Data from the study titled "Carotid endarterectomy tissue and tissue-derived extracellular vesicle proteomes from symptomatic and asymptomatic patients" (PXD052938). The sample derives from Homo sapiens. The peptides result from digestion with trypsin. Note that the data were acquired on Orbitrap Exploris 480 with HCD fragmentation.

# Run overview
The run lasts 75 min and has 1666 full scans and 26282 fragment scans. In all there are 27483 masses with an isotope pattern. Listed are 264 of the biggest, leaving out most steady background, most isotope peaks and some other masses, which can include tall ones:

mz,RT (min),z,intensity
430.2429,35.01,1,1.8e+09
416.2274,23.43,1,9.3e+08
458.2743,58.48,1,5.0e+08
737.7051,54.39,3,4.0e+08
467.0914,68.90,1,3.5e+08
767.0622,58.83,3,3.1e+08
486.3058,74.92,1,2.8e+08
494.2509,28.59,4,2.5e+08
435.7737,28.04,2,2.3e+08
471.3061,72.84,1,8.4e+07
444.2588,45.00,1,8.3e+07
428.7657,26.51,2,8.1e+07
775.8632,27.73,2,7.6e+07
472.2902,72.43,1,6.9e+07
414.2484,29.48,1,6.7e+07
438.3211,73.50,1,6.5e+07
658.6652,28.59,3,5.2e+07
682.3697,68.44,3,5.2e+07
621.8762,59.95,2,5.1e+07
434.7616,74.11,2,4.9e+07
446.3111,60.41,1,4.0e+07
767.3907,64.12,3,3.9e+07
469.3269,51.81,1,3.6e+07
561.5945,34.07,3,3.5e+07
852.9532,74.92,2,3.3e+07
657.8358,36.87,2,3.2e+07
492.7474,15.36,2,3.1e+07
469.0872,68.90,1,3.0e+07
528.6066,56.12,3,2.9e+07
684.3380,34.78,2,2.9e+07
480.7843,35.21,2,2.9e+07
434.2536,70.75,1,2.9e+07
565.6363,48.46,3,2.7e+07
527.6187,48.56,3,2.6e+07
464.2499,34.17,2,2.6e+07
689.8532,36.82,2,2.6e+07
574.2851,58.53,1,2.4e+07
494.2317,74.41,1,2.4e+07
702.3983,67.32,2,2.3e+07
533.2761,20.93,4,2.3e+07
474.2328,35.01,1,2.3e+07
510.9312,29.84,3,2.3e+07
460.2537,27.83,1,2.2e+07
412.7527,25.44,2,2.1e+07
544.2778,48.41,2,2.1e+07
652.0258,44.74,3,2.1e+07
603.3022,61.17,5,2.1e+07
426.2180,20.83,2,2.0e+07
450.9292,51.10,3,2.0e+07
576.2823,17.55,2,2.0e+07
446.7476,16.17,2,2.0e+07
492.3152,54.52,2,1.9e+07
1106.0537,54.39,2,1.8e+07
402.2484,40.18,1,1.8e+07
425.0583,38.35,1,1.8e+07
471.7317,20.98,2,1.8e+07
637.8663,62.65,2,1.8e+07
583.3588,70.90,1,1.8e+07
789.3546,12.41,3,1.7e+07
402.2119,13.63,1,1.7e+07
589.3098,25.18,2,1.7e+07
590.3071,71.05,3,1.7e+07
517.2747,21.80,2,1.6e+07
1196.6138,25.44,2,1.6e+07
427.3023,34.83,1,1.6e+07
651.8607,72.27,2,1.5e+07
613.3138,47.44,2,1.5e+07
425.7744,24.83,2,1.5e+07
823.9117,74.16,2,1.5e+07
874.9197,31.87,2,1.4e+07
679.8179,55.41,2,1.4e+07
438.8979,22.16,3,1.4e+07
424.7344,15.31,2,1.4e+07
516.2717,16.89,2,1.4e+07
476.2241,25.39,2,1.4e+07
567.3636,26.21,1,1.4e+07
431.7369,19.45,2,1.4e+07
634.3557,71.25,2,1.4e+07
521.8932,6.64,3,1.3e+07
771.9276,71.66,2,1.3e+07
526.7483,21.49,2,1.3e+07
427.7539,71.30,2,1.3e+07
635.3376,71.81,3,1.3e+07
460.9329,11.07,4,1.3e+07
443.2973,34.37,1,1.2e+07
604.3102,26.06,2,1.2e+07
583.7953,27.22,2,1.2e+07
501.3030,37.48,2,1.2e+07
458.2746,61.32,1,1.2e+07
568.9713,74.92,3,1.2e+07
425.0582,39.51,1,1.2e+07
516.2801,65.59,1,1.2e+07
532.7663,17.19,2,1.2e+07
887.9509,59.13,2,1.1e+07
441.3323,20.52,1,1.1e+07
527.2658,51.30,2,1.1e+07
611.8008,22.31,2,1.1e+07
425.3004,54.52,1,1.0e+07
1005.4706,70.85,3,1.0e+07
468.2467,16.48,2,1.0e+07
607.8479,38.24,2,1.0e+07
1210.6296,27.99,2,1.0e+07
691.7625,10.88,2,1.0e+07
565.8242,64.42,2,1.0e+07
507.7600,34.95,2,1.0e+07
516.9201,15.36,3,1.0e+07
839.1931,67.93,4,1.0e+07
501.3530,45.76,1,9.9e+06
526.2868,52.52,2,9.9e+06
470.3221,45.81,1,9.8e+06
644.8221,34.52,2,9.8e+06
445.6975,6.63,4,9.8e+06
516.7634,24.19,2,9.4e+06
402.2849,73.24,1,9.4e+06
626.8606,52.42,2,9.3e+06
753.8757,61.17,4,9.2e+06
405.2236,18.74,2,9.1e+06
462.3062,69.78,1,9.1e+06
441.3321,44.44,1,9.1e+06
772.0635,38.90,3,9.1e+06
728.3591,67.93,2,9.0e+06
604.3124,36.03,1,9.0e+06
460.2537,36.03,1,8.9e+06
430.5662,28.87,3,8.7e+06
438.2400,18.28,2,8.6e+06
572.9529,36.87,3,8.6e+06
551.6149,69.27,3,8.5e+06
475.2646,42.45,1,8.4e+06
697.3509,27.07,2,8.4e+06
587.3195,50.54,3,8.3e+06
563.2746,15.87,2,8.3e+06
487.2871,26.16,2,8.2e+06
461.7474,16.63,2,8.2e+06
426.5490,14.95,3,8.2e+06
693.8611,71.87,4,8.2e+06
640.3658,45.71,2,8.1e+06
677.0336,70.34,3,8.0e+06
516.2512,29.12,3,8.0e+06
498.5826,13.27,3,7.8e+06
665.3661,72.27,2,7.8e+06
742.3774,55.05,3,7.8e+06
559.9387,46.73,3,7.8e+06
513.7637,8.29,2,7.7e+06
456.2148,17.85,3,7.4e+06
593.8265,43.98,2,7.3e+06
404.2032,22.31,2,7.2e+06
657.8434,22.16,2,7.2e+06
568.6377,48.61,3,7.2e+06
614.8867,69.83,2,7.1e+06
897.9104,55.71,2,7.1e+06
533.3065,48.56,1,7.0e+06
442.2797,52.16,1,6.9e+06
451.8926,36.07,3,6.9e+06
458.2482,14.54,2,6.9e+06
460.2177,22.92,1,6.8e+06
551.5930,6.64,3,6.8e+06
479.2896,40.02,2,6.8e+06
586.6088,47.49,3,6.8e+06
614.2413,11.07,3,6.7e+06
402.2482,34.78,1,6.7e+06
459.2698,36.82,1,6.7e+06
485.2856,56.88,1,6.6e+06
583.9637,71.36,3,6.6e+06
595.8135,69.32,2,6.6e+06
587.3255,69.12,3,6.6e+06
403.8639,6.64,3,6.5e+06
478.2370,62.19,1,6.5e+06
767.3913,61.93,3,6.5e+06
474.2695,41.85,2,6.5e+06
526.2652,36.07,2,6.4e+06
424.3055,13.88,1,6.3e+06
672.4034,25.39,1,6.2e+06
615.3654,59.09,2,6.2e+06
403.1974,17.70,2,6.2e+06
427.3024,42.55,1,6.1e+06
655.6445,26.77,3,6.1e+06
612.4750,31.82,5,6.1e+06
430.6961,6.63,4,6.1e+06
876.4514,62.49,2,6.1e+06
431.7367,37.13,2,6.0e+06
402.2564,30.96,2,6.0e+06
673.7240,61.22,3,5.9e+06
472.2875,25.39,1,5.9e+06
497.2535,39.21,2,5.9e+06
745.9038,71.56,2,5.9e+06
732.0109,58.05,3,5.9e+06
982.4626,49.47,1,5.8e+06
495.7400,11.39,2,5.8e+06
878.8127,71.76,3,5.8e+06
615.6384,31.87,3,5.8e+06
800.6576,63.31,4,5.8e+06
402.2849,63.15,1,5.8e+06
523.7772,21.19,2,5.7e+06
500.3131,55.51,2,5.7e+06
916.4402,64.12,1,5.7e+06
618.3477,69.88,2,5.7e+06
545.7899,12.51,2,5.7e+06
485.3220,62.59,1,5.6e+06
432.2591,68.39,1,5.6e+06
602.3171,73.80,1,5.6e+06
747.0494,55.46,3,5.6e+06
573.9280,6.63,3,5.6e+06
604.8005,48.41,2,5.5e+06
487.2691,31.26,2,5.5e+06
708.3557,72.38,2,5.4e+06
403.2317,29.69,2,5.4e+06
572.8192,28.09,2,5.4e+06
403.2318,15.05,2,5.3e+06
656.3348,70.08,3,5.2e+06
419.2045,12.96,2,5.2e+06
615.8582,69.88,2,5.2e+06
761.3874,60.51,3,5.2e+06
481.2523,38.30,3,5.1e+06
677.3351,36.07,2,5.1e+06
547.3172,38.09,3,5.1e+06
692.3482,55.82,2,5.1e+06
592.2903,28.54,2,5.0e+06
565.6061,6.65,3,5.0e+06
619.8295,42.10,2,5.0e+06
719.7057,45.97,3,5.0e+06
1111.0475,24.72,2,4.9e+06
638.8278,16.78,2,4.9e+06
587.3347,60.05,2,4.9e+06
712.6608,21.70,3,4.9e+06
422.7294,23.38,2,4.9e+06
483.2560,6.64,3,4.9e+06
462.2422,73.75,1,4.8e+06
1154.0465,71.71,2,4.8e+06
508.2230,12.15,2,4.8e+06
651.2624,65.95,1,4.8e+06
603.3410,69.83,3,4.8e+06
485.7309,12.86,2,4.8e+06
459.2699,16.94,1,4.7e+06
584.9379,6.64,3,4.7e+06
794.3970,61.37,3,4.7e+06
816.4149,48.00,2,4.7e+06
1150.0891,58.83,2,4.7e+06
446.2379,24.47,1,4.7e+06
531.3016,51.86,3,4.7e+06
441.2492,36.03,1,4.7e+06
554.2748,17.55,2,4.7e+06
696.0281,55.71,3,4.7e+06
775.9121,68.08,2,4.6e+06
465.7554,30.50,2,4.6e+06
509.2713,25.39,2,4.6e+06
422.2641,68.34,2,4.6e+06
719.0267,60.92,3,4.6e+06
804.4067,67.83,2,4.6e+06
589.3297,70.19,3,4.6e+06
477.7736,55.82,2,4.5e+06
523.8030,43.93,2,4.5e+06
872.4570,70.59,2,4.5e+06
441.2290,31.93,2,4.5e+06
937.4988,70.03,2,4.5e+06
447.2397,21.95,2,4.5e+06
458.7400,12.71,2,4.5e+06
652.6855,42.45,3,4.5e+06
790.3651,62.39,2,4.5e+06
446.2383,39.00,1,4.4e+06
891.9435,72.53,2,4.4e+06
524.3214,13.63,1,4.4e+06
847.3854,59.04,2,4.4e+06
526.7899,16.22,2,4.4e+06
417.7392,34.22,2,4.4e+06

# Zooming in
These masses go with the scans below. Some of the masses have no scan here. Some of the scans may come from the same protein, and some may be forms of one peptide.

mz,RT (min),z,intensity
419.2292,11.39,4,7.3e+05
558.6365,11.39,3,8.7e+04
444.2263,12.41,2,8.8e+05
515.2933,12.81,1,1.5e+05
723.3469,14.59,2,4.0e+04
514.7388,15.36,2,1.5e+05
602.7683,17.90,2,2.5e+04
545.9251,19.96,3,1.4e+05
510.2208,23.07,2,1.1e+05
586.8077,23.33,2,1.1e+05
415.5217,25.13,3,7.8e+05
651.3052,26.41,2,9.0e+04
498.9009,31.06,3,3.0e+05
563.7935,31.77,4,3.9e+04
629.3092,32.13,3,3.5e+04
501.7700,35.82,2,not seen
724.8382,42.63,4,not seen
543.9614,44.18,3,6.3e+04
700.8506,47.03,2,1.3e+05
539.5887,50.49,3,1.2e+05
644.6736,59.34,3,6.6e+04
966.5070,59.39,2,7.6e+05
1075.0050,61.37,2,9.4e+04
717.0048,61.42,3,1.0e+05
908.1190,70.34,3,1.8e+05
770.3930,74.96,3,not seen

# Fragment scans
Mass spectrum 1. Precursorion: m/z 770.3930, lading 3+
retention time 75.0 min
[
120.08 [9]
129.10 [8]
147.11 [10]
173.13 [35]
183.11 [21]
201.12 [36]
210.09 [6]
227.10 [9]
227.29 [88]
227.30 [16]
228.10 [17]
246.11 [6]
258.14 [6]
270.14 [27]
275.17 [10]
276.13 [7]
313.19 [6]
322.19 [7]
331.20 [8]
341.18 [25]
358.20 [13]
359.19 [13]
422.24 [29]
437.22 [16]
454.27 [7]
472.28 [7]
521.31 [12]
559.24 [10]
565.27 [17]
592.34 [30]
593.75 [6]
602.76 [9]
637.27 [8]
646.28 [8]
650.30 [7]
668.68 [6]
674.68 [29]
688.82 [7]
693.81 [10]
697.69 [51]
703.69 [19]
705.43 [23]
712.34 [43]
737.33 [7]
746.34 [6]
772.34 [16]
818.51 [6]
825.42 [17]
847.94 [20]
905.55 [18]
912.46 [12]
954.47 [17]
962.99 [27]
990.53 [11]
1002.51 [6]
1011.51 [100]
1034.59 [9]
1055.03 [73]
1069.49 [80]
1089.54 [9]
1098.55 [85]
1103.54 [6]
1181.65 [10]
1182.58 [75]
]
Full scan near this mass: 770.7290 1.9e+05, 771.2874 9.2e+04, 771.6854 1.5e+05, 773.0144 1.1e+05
Peptide: unidentified

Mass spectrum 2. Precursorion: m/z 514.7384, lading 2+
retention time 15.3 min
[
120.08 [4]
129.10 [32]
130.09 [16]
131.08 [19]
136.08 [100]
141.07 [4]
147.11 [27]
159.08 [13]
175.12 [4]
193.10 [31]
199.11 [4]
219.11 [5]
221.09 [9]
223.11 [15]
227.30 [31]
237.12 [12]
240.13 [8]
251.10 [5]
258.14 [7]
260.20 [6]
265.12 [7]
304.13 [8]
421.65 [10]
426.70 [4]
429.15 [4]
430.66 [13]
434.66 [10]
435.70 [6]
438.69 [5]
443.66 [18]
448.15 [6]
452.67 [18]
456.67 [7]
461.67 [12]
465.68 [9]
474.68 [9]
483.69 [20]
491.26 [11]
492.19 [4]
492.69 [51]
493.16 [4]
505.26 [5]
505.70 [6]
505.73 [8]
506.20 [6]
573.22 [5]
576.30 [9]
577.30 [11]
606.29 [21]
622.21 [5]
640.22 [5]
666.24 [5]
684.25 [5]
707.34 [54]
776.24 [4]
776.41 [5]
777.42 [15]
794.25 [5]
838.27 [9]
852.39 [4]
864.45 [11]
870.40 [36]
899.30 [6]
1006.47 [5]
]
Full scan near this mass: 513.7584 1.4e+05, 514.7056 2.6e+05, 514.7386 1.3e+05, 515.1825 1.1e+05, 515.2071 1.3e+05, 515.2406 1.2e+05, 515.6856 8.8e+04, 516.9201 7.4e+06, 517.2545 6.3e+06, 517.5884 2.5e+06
Peptide: GTYTDC(+57.02)AIK (99%)
Assignments: y1-H2O = 129.10 | y1-NH3 = 130.09 | a2 = 131.08 | imm. Y = 136.08 | b2-H2O = 141.07 | y1 = 147.11 | b2 = 159.08 | internal TY-CO = 237.12 | y2 = 260.20 | internal TY = 265.12 | b3-H2O = 304.13 | y7-H2O²⁺ = 426.70 | y7²⁺ = 435.70 | internal TDC(+57.02)A = 448.15 | y4 = 491.26 | precursor-H2O²⁺ = 505.73 | y5 = 606.29 | y6 = 707.34 | y7-H2O = 852.39 | y7 = 870.40

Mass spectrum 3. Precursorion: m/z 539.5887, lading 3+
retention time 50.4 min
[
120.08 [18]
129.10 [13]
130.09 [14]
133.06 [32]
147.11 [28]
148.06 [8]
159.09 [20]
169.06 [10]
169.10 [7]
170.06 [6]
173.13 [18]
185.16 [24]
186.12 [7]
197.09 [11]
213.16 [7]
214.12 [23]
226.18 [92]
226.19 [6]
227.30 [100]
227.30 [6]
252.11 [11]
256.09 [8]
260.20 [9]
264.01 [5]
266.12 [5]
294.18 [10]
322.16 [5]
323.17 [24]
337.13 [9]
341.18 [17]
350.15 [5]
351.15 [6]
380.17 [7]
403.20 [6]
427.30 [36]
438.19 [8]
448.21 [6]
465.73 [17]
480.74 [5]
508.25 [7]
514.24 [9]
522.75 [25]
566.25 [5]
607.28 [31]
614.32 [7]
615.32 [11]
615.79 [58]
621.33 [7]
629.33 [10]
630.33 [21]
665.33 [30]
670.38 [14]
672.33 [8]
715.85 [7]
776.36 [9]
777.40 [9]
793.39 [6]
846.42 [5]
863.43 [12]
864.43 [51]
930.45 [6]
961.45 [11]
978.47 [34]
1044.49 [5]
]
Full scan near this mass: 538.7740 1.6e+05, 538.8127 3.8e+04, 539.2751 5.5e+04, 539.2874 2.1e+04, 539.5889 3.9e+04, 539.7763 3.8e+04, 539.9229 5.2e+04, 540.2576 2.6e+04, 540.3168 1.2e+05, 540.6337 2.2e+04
Peptide: unidentified

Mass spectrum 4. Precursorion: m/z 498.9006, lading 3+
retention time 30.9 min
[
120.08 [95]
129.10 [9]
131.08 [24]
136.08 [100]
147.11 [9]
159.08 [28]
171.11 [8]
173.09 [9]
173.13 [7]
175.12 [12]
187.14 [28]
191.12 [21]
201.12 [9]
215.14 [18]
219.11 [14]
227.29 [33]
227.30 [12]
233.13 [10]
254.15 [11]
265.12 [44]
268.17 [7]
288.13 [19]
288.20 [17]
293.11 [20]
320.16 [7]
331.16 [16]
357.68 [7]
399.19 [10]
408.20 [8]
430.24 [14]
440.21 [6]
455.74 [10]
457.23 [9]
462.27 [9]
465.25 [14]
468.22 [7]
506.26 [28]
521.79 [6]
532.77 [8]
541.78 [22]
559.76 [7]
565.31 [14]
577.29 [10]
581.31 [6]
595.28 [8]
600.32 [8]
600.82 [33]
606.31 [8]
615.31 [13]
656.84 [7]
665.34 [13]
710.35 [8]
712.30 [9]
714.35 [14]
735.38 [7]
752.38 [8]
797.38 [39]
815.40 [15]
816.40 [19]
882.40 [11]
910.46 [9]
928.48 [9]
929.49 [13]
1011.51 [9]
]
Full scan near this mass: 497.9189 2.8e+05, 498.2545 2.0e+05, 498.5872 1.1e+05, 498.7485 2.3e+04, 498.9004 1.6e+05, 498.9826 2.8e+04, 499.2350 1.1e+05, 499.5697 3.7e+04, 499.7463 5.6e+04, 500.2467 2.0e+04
Peptide: GTFATLSELH(+15.99)C(+57.02)DK (35%)
Assignments: imm. F = 120.08 | y1-H2O = 129.10 | a2 = 131.08 | y1 = 147.11 | b2 = 159.08 | b3-H2O = 288.13 | y9²⁺ = 559.76 | y10²⁺ = 595.28

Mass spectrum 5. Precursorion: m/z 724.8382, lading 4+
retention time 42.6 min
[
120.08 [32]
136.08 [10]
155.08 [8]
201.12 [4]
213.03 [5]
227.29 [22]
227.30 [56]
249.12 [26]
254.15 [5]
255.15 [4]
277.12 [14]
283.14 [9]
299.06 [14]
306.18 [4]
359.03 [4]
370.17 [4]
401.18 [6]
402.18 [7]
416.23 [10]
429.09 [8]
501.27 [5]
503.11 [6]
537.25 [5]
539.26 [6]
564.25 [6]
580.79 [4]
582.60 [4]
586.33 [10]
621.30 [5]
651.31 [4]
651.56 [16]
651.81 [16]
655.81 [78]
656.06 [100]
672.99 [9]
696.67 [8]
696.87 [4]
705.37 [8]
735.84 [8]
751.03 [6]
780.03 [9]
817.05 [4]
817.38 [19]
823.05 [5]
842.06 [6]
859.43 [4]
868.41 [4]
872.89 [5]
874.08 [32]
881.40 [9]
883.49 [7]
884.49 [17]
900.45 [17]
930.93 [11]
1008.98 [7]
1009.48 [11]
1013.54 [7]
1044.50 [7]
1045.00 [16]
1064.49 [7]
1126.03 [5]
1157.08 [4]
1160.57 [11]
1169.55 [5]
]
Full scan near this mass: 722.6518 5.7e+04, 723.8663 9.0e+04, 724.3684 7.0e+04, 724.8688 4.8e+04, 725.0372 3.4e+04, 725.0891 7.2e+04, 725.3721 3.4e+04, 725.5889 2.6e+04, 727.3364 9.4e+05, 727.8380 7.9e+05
Peptide: FEPGQSYAGVVQYSH(+15.99)SQM(+15.99)QEHVSLR (30%); FEPGQSYAGVVQYSHSQM(+15.99)QEH(+15.99)VSLR (5%)
The fragments leave the site open.
Assignments (best match): imm. F = 120.08 | imm. Y = 136.08 | a2 = 249.12 | b2 = 277.12 | internal PGQ = 283.14 | y5²⁺ = 306.18 | internal PGQS = 370.17 | y23⁴⁺ = 655.81 | y23⁴⁺ isotope = 656.06 | y17³⁺ = 672.99 | y18³⁺ = 696.67 | y12²⁺ = 735.84 | y19³⁺ = 751.03 | y20³⁺ = 780.03 | y13²⁺ = 817.38 | y14-NH3²⁺ = 872.89 | y23³⁺ = 874.08 | y14²⁺ = 881.40 | y15²⁺ = 930.93 | y17²⁺ = 1008.98 | y17²⁺ isotope = 1009.48 | y18²⁺ = 1044.50 | y18²⁺ isotope = 1045.00 | y19²⁺ = 1126.03 | y20²⁺ = 1169.55

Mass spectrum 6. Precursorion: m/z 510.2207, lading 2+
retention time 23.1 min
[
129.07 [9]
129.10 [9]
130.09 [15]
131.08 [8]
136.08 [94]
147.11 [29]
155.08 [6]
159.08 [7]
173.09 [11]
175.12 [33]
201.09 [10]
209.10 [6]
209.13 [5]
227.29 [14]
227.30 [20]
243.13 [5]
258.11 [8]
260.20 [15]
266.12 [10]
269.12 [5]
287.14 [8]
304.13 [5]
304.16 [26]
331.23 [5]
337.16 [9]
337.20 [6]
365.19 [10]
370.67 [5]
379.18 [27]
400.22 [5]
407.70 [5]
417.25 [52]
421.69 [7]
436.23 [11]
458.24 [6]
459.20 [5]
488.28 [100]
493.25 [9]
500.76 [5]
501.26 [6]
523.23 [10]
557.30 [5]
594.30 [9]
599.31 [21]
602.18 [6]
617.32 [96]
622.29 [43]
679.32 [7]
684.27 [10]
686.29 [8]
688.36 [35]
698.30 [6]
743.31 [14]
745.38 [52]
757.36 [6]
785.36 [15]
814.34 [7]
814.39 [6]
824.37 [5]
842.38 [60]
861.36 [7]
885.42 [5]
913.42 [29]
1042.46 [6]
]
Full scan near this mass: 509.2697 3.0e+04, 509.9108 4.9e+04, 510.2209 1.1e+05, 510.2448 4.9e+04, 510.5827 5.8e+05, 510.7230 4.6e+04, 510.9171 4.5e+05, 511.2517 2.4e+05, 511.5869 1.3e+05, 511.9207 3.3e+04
Compared with scan 2, the neutral mass is about 9.04 Da lighter. Shared peaks include that scan's b2, y1 and y2. Shifted by that mass: scan 2's y6 to 698.30, y7 to 861.36.
Peptide: GTYTDC(+47.98)AIK (70%)
Assignments: y1-H2O = 129.10 | y1-NH3 = 130.09 | a2 = 131.08 | imm. Y = 136.08 | y1 = 147.11 | b2 = 159.08 | y2 = 260.20 | b3-H2O = 304.13 | y3 = 331.23 | y6 = 698.30 | y7 = 861.36

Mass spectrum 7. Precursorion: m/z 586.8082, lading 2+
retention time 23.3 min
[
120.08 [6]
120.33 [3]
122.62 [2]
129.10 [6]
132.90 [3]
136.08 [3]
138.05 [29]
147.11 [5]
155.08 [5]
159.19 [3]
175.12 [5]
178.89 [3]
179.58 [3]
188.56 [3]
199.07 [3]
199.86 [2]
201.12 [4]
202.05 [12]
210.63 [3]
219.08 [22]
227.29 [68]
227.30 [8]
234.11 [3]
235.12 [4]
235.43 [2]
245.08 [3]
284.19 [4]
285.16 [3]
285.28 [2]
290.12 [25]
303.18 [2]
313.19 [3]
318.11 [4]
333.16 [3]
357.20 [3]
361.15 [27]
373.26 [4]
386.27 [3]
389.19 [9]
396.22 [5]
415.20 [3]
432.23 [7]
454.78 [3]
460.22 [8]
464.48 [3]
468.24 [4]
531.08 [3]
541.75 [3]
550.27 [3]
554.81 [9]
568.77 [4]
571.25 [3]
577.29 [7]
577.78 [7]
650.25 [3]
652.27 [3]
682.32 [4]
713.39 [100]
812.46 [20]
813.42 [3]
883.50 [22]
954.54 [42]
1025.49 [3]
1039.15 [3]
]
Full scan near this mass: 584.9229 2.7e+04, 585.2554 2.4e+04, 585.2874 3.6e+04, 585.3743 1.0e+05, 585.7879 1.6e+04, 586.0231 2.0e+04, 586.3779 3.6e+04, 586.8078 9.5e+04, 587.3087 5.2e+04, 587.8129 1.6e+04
Peptide: AM(+15.99)AAVPQDVVR (99%)
Assignments: b2-CH4SO = 155.08 | y1 = 175.12 | b2 = 219.08 | b3 = 290.12 | a4 = 333.16 | y6²⁺ = 357.20 | b4 = 361.15 | y3 = 373.26 | internal M(+15.99)AAV = 389.19 | b5-CH4SO = 396.22 | a5 = 432.23 | b5 = 460.22 | precursor-CH4SO²⁺ = 554.81 | y6 = 713.39 | y7 = 812.46 | y8 = 883.50 | y9 = 954.54

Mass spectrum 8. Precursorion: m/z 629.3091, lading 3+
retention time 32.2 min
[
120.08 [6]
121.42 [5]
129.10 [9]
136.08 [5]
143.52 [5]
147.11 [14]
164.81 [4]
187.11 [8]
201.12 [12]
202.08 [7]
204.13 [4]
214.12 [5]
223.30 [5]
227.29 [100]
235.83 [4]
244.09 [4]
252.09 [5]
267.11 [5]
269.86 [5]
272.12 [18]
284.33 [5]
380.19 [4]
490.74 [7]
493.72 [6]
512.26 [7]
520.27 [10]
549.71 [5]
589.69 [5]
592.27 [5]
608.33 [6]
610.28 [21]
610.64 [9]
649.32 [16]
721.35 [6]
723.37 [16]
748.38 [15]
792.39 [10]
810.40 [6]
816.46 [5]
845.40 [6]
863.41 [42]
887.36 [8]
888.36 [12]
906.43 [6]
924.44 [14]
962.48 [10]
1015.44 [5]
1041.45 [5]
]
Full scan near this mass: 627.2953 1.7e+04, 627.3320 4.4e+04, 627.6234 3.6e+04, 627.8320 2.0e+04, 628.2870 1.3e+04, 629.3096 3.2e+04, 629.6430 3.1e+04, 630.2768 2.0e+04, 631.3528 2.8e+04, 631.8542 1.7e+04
Peptide: HELTEISNVDVETQSGK (99%)
Assignments: y1-H2O = 129.10 | y1 = 147.11 | y2-NH3 = 187.11 | internal IS = 201.12 | internal SN = 202.08 | y2 = 204.13 | internal NV = 214.12 | b2 = 267.11 | b3 = 380.19 | b9²⁺ = 512.26 | y5 = 520.27 | b5-H2O = 592.27 | b5 = 610.28 | y6 = 649.32 | b6 = 723.37 | y7 = 748.38 | b7-H2O = 792.39 | b7 = 810.40 | y8-H2O = 845.40 | y8 = 863.41 | b8-H2O = 906.43 | b8 = 924.44 | y9 = 962.48

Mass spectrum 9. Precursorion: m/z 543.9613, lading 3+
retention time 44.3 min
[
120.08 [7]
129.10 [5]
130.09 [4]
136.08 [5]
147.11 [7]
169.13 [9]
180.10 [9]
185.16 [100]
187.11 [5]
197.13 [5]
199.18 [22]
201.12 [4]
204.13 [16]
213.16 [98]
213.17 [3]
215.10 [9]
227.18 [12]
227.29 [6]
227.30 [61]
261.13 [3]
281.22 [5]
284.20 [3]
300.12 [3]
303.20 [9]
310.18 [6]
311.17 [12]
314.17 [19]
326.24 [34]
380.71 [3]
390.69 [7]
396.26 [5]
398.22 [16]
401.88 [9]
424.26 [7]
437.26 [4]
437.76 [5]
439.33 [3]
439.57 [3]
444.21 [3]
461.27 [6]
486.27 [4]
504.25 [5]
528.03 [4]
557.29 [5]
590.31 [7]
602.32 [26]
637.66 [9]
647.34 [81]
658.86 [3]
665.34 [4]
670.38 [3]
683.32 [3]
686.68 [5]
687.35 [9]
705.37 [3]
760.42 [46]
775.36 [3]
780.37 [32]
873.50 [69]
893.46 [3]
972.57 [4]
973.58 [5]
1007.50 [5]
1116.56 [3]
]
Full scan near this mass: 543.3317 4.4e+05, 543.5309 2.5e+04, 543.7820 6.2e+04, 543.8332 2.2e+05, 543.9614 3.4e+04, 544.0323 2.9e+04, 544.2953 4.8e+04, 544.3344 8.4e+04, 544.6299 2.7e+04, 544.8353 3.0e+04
Peptide: VDVIPVNLPGEHGQR (90%)
Assignments: a2 = 187.11 | b2 = 215.10 | b3 = 314.17 | y7²⁺ = 390.69 | y12³⁺ = 439.57 | y9²⁺ = 504.25 | y11²⁺ = 602.32 | y12²⁺ = 658.86 | y6 = 683.32 | y7 = 780.37 | y8 = 893.46 | y9 = 1007.50
Probably co-isolated: LVLLGESAVGK/2 at m/z 543.33, with y1 = 147.11 | y2 = 204.13 | b2 = 213.16 | y3 = 303.20 | b3 = 326.24 | b4 = 439.33 | y5 = 461.27 | y6 = 590.31 | y7 = 647.34 | y8 = 760.42 | y9 = 873.50 | y10 = 972.57

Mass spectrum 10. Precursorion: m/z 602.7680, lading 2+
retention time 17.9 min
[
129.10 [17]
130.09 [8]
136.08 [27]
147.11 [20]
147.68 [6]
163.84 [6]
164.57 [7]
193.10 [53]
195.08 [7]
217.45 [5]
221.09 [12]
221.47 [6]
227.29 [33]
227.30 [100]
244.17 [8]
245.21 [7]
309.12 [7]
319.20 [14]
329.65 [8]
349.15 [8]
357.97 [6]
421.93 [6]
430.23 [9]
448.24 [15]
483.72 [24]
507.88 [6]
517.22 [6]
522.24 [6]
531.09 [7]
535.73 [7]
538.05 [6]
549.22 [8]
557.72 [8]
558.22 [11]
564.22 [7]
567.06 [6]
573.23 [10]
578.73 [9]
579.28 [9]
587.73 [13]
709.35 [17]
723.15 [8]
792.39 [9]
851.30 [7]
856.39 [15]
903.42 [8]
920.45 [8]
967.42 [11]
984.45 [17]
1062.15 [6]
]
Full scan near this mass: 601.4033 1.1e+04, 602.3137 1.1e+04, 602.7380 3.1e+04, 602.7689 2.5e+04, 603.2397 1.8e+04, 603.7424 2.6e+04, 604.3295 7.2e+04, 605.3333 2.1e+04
Peptide: GYQM(+15.99)NFETAK (99%)
Assignments: y1-H2O = 129.10 | y1-NH3 = 130.09 | imm. Y = 136.08 | y1 = 147.11 | a2 = 193.10 | b2 = 221.09 | y3 = 319.20 | b3 = 349.15 | y4-H2O = 430.23 | y4 = 448.24 | y8-H2O²⁺ = 483.72 | y6 = 709.35 | y7-CH4SO = 792.39 | y7 = 856.39 | y8-CH4SO = 920.45 | y8-NH3 = 967.42 | y8 = 984.45

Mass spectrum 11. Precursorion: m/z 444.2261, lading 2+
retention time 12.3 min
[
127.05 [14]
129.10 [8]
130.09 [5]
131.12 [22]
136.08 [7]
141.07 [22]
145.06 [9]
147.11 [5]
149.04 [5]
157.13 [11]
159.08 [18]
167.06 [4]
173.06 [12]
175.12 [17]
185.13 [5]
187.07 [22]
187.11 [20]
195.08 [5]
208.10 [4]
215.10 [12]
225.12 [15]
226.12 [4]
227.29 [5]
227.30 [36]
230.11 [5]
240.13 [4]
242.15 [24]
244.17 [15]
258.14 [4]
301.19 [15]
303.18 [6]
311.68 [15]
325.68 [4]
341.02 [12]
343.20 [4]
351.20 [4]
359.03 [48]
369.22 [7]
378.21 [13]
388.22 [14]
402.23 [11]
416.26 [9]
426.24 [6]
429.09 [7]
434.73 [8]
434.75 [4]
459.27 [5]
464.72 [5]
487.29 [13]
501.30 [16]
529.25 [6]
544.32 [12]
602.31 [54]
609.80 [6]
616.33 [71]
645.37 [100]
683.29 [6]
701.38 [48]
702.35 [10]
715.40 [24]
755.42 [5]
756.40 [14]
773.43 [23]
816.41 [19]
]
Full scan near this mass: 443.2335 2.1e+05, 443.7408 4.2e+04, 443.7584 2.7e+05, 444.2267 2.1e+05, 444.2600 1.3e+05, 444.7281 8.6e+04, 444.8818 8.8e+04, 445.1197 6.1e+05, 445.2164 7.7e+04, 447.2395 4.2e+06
Peptide: not identified

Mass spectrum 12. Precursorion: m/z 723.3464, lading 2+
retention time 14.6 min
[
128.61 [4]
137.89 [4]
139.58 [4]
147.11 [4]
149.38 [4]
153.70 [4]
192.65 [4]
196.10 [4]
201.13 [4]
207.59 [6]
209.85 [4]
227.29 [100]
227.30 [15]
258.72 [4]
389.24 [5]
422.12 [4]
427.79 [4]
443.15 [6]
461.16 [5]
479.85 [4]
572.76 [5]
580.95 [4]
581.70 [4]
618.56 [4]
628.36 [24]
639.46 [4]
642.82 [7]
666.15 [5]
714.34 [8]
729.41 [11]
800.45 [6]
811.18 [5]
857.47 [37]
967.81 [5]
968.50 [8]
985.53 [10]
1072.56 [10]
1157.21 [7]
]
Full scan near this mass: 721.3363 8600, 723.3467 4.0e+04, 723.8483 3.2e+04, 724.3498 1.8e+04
Peptide: SDGNSQGATPAAIEK (99%)
Assignments: y1 = 147.11 | y3 = 389.24 | b5-H2O = 443.15 | b5 = 461.16 | y6 = 628.36 | precursor-H2O²⁺ = 714.34 | y7 = 729.41 | y8 = 800.45 | y9 = 857.47 | y10-NH3 = 968.50 | y10 = 985.53 | y11 = 1072.56

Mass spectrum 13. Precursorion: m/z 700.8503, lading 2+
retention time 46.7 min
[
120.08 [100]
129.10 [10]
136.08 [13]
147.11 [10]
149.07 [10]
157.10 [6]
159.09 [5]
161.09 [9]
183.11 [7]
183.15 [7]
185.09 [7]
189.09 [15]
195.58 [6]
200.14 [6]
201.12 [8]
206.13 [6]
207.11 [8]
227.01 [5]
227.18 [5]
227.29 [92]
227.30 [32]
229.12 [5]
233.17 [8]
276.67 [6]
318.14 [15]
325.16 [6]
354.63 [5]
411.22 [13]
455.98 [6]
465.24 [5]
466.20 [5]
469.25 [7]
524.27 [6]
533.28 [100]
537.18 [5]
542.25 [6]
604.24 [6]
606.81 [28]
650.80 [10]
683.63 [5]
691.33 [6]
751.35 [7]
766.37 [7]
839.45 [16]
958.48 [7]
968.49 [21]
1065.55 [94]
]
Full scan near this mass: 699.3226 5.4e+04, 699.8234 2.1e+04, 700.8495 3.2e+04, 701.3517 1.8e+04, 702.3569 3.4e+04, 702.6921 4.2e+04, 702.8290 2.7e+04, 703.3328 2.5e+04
Peptide: TSFPEDTVITYK (99%)
Assignments: imm. F = 120.08 | y1-H2O = 129.10 | imm. Y = 136.08 | y1 = 147.11 | a2 = 161.09 | internal TV-H2O = 183.11 | b2 = 189.09 | internal TV = 201.12 | b3-H2O = 318.14 | y3 = 411.22 | y9-H2O²⁺ = 524.27 | y9²⁺ = 533.28 | internal PEDTV = 542.25 | y10²⁺ = 606.81 | y7 = 839.45 | y8 = 968.49 | y9 = 1065.55

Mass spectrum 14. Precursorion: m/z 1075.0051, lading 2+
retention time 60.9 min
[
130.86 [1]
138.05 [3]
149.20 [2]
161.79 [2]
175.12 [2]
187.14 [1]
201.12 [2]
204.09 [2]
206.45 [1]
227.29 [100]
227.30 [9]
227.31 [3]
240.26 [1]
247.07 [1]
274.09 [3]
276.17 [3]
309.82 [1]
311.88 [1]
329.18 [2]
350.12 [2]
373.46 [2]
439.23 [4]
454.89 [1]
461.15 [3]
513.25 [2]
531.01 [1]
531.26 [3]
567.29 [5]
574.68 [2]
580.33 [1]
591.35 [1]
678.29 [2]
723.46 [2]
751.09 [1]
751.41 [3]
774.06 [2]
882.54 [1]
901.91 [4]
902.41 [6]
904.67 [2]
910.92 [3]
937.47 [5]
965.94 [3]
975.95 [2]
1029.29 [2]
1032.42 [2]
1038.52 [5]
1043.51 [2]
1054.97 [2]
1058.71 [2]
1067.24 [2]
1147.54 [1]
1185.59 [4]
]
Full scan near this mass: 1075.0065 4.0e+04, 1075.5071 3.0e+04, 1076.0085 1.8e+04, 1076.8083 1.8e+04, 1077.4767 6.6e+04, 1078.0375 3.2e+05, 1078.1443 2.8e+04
Peptide: SLQW(+15.99)M(+15.99)AGGTFTGEALQYTR (90%)
Assignments: y1 = 175.12 | b2 = 201.12 | y2 = 276.17 | b3 = 329.18 | y3 = 439.23 | b4-H2O = 513.25 | b4 = 531.26 | y4 = 567.29 | b5 = 678.29 | y6 = 751.41 | y16-H2O²⁺ = 901.91 | y16-H2O²⁺ isotope = 902.41 | y16²⁺ = 910.92 | y8 = 937.47 | y17-H2O²⁺ = 965.94 | y9 = 1038.52 | y10 = 1185.59

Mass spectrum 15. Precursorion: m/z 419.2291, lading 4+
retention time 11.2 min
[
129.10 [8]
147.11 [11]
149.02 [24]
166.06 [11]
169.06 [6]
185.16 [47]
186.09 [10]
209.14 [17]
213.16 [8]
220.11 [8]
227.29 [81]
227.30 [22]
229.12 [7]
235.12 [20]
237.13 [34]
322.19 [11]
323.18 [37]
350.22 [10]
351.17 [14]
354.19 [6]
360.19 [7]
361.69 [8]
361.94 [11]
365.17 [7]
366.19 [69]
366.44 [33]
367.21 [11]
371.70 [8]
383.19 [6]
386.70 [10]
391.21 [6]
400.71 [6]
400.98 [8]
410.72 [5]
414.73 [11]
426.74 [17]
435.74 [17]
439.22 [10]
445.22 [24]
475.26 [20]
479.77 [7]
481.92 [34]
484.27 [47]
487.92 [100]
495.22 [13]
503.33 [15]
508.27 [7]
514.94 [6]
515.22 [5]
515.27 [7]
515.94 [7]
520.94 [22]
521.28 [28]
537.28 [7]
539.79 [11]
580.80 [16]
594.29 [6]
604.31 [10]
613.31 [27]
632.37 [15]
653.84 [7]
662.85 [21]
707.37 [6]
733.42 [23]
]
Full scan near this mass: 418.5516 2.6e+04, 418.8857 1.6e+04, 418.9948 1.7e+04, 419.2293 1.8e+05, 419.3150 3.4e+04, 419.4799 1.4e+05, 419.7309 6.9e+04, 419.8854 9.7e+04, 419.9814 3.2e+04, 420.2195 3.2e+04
Peptide: LVHVEEPHTETVRK (99%)
Assignments: y1-H2O = 129.10 | y1 = 147.11 | a2 = 185.16 | internal VH-CO = 209.14 | b2 = 213.16 | internal VE = 229.12 | internal PH = 235.12 | internal VH = 237.13 | y8³⁺ = 323.18 | b3 = 350.22 | b6²⁺ = 354.19 | y12⁴⁺ = 366.19 | y12⁴⁺ isotope = 366.44 | y6²⁺ = 367.21 | precursor-H2O⁴⁺ = 414.73 | y7-H2O²⁺ = 426.74 | y7²⁺ = 435.74 | y8-H2O²⁺ = 475.26 | y8²⁺ = 484.27 | y12³⁺ = 487.92 | internal HVEE = 495.22 | y4 = 503.33 | y13³⁺ = 520.94 | y13³⁺ isotope = 521.28 | y9-H2O²⁺ = 539.79 | y10-H2O²⁺ = 604.31 | y10²⁺ = 613.31 | y5 = 632.37 | y11-H2O²⁺ = 653.84 | y11²⁺ = 662.85 | b6 = 707.37 | y6 = 733.42

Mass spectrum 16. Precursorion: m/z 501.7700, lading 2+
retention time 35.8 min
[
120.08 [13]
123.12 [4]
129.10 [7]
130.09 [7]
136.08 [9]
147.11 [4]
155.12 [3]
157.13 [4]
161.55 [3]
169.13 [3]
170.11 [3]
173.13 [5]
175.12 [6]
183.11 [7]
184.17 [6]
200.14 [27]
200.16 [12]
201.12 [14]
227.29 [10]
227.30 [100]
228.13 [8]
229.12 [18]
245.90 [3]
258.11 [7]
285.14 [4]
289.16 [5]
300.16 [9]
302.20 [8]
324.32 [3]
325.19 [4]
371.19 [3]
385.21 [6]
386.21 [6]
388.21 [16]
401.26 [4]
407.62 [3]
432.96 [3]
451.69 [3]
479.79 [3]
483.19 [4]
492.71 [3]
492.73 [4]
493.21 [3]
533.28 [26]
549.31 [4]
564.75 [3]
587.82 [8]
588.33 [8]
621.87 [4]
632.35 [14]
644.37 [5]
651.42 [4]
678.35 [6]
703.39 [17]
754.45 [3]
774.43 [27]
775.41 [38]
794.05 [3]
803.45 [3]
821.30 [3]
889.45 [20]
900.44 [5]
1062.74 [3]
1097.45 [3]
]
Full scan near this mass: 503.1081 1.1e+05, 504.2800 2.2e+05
Peptide: IDAAVFNPR (98%)
Assignments: imm. F = 120.08 | y1 = 175.12 | a2 = 201.12 | b2 = 229.12 | internal DAA = 258.11 | b3 = 300.16 | b4 = 371.19 | y3 = 386.21 | y4 = 533.28 | y5 = 632.35 | y6 = 703.39 | y7 = 774.43 | y8 = 889.45

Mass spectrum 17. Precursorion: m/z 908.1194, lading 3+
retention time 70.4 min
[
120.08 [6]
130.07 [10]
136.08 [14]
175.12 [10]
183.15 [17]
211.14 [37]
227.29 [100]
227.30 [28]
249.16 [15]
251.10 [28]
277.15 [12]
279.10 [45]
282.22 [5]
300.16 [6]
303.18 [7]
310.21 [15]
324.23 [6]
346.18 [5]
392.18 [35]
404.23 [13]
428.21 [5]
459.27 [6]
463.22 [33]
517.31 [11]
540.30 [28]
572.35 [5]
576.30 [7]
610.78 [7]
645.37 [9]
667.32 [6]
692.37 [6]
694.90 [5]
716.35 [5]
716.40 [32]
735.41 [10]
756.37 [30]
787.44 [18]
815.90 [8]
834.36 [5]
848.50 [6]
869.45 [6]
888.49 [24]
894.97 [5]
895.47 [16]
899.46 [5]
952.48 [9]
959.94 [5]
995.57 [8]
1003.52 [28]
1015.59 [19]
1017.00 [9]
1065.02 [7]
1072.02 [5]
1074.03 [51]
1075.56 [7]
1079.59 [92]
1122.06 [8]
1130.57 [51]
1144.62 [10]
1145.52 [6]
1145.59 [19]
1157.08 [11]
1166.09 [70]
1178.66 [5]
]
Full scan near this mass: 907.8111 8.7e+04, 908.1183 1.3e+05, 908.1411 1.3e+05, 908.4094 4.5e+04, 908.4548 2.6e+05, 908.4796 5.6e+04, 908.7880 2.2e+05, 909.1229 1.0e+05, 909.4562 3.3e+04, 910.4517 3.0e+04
Peptide: DYIALNEDLRSWTAADTAAQITQR (99%)
Assignments: imm. Y = 136.08 | y1 = 175.12 | internal YI-CO = 249.16 | a2 = 251.10 | internal YI = 277.15 | b2 = 279.10 | y2 = 303.18 | b3 = 392.18 | y3 = 404.23 | internal ALNE = 428.21 | b4 = 463.22 | y4 = 517.31 | b5 = 576.30 | y5 = 645.37 | y6 = 716.40 | y7 = 787.44 | b14-H2O²⁺ = 815.90 | y8 = 888.49 | y16²⁺ = 894.97 | y17²⁺ = 952.48 | b17-NH3²⁺ = 959.94 | y9 = 1003.52 | y18²⁺ = 1017.00 | y19-H2O²⁺ = 1065.02 | y19²⁺ = 1074.03 | y20-NH3²⁺ = 1122.06 | y20²⁺ = 1130.57 | y11 = 1145.59 | y21-H2O²⁺ = 1157.08 | y21²⁺ = 1166.09

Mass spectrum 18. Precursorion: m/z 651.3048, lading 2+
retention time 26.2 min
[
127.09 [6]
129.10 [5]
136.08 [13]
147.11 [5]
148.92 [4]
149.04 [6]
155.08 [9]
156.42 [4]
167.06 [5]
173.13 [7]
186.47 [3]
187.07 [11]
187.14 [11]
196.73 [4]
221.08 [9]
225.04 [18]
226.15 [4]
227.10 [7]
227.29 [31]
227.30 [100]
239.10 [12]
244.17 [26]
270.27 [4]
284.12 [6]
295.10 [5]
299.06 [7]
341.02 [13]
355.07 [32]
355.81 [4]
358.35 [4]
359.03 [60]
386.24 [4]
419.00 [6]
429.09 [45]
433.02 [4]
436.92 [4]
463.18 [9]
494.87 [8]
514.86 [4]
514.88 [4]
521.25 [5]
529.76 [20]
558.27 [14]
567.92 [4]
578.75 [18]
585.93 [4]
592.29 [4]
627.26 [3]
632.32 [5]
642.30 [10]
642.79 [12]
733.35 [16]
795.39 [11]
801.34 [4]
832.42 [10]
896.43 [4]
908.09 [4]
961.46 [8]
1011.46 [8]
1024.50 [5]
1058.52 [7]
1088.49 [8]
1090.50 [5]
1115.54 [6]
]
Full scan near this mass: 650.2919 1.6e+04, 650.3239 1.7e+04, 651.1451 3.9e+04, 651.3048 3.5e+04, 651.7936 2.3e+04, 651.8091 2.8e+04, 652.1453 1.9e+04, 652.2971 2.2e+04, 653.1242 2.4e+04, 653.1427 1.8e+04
Peptide: GEGPEVDM(+15.99)NLPK (99%)
Assignments: y1-H2O = 129.10 | y1 = 147.11 | b2 = 187.07 | y2-H2O = 226.15 | y2 = 244.17 | internal EGP = 284.12 | y9-NH3²⁺ = 521.25 | y9²⁺ = 529.76 | y10²⁺ = 558.27 | precursor-H2O²⁺ = 642.30 | precursor-NH3²⁺ = 642.79 | y6 = 733.35 | y7 = 832.42 | y8 = 961.46 | y9 = 1058.52 | y10 = 1115.54

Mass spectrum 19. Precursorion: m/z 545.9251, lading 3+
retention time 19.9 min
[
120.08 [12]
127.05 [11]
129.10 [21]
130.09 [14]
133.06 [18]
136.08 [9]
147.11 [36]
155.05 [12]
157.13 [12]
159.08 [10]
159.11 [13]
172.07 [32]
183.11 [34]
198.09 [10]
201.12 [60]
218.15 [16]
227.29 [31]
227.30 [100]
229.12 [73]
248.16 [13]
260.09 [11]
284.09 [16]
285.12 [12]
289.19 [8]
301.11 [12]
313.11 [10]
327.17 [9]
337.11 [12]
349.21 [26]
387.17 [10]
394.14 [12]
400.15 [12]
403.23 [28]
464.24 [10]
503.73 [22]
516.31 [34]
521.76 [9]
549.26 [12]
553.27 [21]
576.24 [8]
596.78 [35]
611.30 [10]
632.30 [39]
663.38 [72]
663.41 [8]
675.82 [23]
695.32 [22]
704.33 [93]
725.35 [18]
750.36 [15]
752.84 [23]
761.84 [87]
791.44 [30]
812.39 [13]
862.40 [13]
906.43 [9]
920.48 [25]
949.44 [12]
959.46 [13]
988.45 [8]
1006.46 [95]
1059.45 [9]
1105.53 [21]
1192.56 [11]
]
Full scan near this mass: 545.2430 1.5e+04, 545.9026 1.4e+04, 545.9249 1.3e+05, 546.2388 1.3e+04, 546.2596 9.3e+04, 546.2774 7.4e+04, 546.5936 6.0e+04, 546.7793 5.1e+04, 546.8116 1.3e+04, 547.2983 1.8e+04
Peptide: LDGSASVGSHNFDTTK (99%)
Assignments: imm. F = 120.08 | y1-H2O = 129.10 | y1-NH3 = 130.09 | y1 = 147.11 | internal SA = 159.08 | a2 = 201.12 | b2 = 229.12 | y2 = 248.16 | internal DGS = 260.09 | y3 = 349.21 | y4 = 464.24 | y9²⁺ = 503.73 | y10²⁺ = 553.27 | y11²⁺ = 596.78 | y5 = 611.30 | y12²⁺ = 632.30 | y13²⁺ = 675.82 | y14-H2O²⁺ = 695.32 | y14²⁺ = 704.33 | y6 = 725.35 | y15-H2O²⁺ = 752.84 | y15²⁺ = 761.84 | y7 = 862.40 | y8 = 949.44 | y9-H2O = 988.45 | y9 = 1006.46 | y10 = 1105.53 | y11 = 1192.56

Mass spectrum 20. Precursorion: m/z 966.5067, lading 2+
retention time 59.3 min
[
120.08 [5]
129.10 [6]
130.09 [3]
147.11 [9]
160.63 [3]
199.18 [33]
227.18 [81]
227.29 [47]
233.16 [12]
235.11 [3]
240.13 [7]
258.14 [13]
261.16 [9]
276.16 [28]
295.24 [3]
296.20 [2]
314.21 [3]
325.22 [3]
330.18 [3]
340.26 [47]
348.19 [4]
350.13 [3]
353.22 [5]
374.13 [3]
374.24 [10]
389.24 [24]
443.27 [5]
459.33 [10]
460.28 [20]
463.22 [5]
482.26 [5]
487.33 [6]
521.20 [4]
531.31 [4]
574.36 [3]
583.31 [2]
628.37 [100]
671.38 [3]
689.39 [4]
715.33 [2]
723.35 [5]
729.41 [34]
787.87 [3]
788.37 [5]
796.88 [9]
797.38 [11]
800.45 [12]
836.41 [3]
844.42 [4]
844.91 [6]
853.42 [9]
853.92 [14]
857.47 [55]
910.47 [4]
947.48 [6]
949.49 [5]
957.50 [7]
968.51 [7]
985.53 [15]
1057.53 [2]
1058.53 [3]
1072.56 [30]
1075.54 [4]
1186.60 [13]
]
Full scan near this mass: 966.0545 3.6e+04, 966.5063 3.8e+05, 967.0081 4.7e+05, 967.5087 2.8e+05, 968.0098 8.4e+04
Relative to scan 12, this peptide measures about 486.32 Da heavier. Recurring here: that scan's y1, y3, y6, y7, y8, y9, y10 and y11. Shifted by that mass: scan 12's b5 to 947.48 (b9 here).
Peptide: LLLFSDGNSQGATPAAIEK (99%)
Assignments: imm. F = 120.08 | y1-H2O = 129.10 | y1-NH3 = 130.09 | y1 = 147.11 | a2 = 199.18 | b2 = 227.18 | internal LF-CO = 233.16 | internal FS = 235.11 | internal PAA = 240.13 | y2-H2O = 258.14 | internal LF = 261.16 | y2 = 276.16 | internal LFS-H2O = 330.18 | b3 = 340.26 | internal LFS = 348.19 | internal FSD = 350.13 | internal PAAI = 353.22 | internal SDGN = 374.13 | internal LLF = 374.24 | y3 = 389.24 | a4 = 459.33 | y4 = 460.28 | internal LFSD = 463.22 | internal PAAIE = 482.26 | b4 = 487.33 | y5 = 531.31 | b5 = 574.36 | y6 = 628.37 | b6-H2O = 671.38 | b6 = 689.39 | y15²⁺ = 723.35 | y7 = 729.41 | y16-H2O²⁺ = 787.87 | y16-NH3²⁺ = 788.37 | y16²⁺ = 796.88 | y16²⁺ isotope = 797.38 | y8 = 800.45 | y17-H2O²⁺ = 844.42 | y17-NH3²⁺ = 844.91 | y17²⁺ = 853.42 | y17²⁺ isotope = 853.92 | y9 = 857.47 | b9 = 947.48 | precursor-H2O²⁺ = 957.50 | y10-NH3 = 968.51 | y10 = 985.53 | b10-H2O = 1057.53 | y11 = 1072.56 | b10 = 1075.54 | y12 = 1186.60

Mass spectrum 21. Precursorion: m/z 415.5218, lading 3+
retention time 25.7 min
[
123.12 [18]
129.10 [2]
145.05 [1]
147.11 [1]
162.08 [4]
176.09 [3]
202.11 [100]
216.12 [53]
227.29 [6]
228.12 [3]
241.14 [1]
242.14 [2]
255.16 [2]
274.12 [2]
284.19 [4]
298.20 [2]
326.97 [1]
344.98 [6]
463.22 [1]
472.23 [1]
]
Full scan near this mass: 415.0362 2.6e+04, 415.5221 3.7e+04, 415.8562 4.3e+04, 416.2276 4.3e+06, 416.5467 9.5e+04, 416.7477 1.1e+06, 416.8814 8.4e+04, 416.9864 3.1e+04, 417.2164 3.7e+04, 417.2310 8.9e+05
Peptide: DWEM(+15.99)HVHFK (90%)
Assignments: y1-H2O = 129.10 | y1 = 147.11 | y3²⁺ = 216.12 | a2 = 274.12 | y7-H2O²⁺ = 463.22 | y7²⁺ = 472.23

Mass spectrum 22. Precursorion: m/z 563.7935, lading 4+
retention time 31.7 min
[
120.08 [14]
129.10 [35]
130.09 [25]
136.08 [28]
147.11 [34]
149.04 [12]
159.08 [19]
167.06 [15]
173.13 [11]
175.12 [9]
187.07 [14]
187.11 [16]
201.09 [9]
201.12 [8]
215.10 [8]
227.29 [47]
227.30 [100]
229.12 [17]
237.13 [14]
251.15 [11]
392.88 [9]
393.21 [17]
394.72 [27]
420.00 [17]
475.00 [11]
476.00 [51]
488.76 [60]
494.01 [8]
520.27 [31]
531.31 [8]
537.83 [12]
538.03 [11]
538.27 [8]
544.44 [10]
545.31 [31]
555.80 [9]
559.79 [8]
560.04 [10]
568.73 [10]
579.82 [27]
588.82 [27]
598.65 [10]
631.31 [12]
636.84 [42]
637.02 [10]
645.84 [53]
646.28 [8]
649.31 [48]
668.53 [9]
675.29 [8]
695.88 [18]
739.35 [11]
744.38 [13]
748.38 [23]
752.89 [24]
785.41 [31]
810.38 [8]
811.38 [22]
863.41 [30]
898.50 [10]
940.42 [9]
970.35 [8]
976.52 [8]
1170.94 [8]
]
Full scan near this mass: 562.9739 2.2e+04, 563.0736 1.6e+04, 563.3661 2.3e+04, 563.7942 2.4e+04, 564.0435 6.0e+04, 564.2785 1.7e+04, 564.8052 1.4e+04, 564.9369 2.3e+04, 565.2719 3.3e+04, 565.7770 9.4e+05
Relative to scan 8, this peptide measures about 366.24 Da heavier. The peaks in common include scan 8's y1, y5, y6, y7 and y8. Shifted by that mass: that scan's b5 to 976.52 (b8 here).
Peptide: IPRHELTEISNVDVETQSGK (90%)
Assignments: y1-H2O = 129.10 | y1-NH3 = 130.09 | y1 = 147.11 | internal IS-CO = 173.13 | b3-H2O²⁺ = 175.12 | y2-NH3 = 187.11 | internal IS = 201.12 | internal VD = 215.10 | internal VE = 229.12 | b10³⁺ = 392.88 | b8²⁺ = 488.76 | y5 = 520.27 | b9²⁺ = 545.31 | b10-H2O²⁺ = 579.82 | b10²⁺ = 588.82 | y6-H2O = 631.31 | b11-H2O²⁺ = 636.84 | b11²⁺ = 645.84 | y6 = 649.31 | b13-NH3²⁺ = 744.38 | y7 = 748.38 | b13²⁺ = 752.89 | y8 = 863.41 | b8 = 976.52

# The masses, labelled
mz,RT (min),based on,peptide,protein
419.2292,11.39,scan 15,LVHVEEPHTETVRK,A2M
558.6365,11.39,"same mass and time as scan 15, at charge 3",LVHVEEPHTETVRK,A2M
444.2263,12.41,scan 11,unknown,-
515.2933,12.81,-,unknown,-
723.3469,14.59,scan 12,SDGNSQGATPAAIEK,COL6A1
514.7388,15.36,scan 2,GTYTDC(+57.02)AIK,COL6A1
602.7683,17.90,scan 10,GYQM(+15.99)NFETAK,VDAC1
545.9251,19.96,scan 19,LDGSASVGSHNFDTTK,COL6A1
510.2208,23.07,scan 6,GTYTDC(+47.98)AIK (uncertain),"COL6A1, if the peptide is right"
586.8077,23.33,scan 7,AM(+15.99)AAVPQDVVR,NCLN
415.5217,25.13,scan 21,DWEM(+15.99)HVHFK,LMAN2
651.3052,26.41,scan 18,GEGPEVDM(+15.99)NLPK,AHNAK
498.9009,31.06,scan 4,GTFATLSELH(+15.99)C(+57.02)DK (only a guess),"HBB (or a close relative), if the peptide is right"
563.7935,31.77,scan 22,IPRHELTEISNVDVETQSGK,AHNAK
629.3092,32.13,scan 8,HELTEISNVDVETQSGK,AHNAK
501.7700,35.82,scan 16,IDAAVFNPR,MMP12
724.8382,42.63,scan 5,FEPGQSYAGVVQYSH(+15.99)SQM(+15.99)QEHVSLR (only a guess),"COL6A1, if the peptide is right"
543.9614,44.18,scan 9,VDVIPVNLPGEHGQR,FN1
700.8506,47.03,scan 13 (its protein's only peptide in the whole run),TSFPEDTVITYK,CD55 (rests on one peptide)
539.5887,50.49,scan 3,unknown,-
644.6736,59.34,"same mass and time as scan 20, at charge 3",LLLFSDGNSQGATPAAIEK,COL6A1
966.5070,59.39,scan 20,LLLFSDGNSQGATPAAIEK,COL6A1
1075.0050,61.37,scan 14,SLQW(+15.99)M(+15.99)AGGTFTGEALQYTR,COL6A1
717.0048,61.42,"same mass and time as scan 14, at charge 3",SLQW(+15.99)M(+15.99)AGGTFTGEALQYTR,COL6A1
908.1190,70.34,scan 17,DYIALNEDLRSWTAADTAAQITQR,HLA-C (or a close relative)
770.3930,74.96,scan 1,unknown,-

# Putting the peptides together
- Scans 2, 12, 14, 19 and 20: 5 peptides of Collagen alpha-1(VI) chain (COL6A1, P12109). These scans cover residues 126-134, 693-711, 834-849 and 939-957 of its 1028 residues. Scans 5 and 6 may belong here too.
- Scans 8, 18 and 22: 3 peptides of Neuroblast differentiation-associated protein AHNAK (AHNAK, Q09666). These scans cover residues 184-203 and 1525-1536 of its 5890 residues.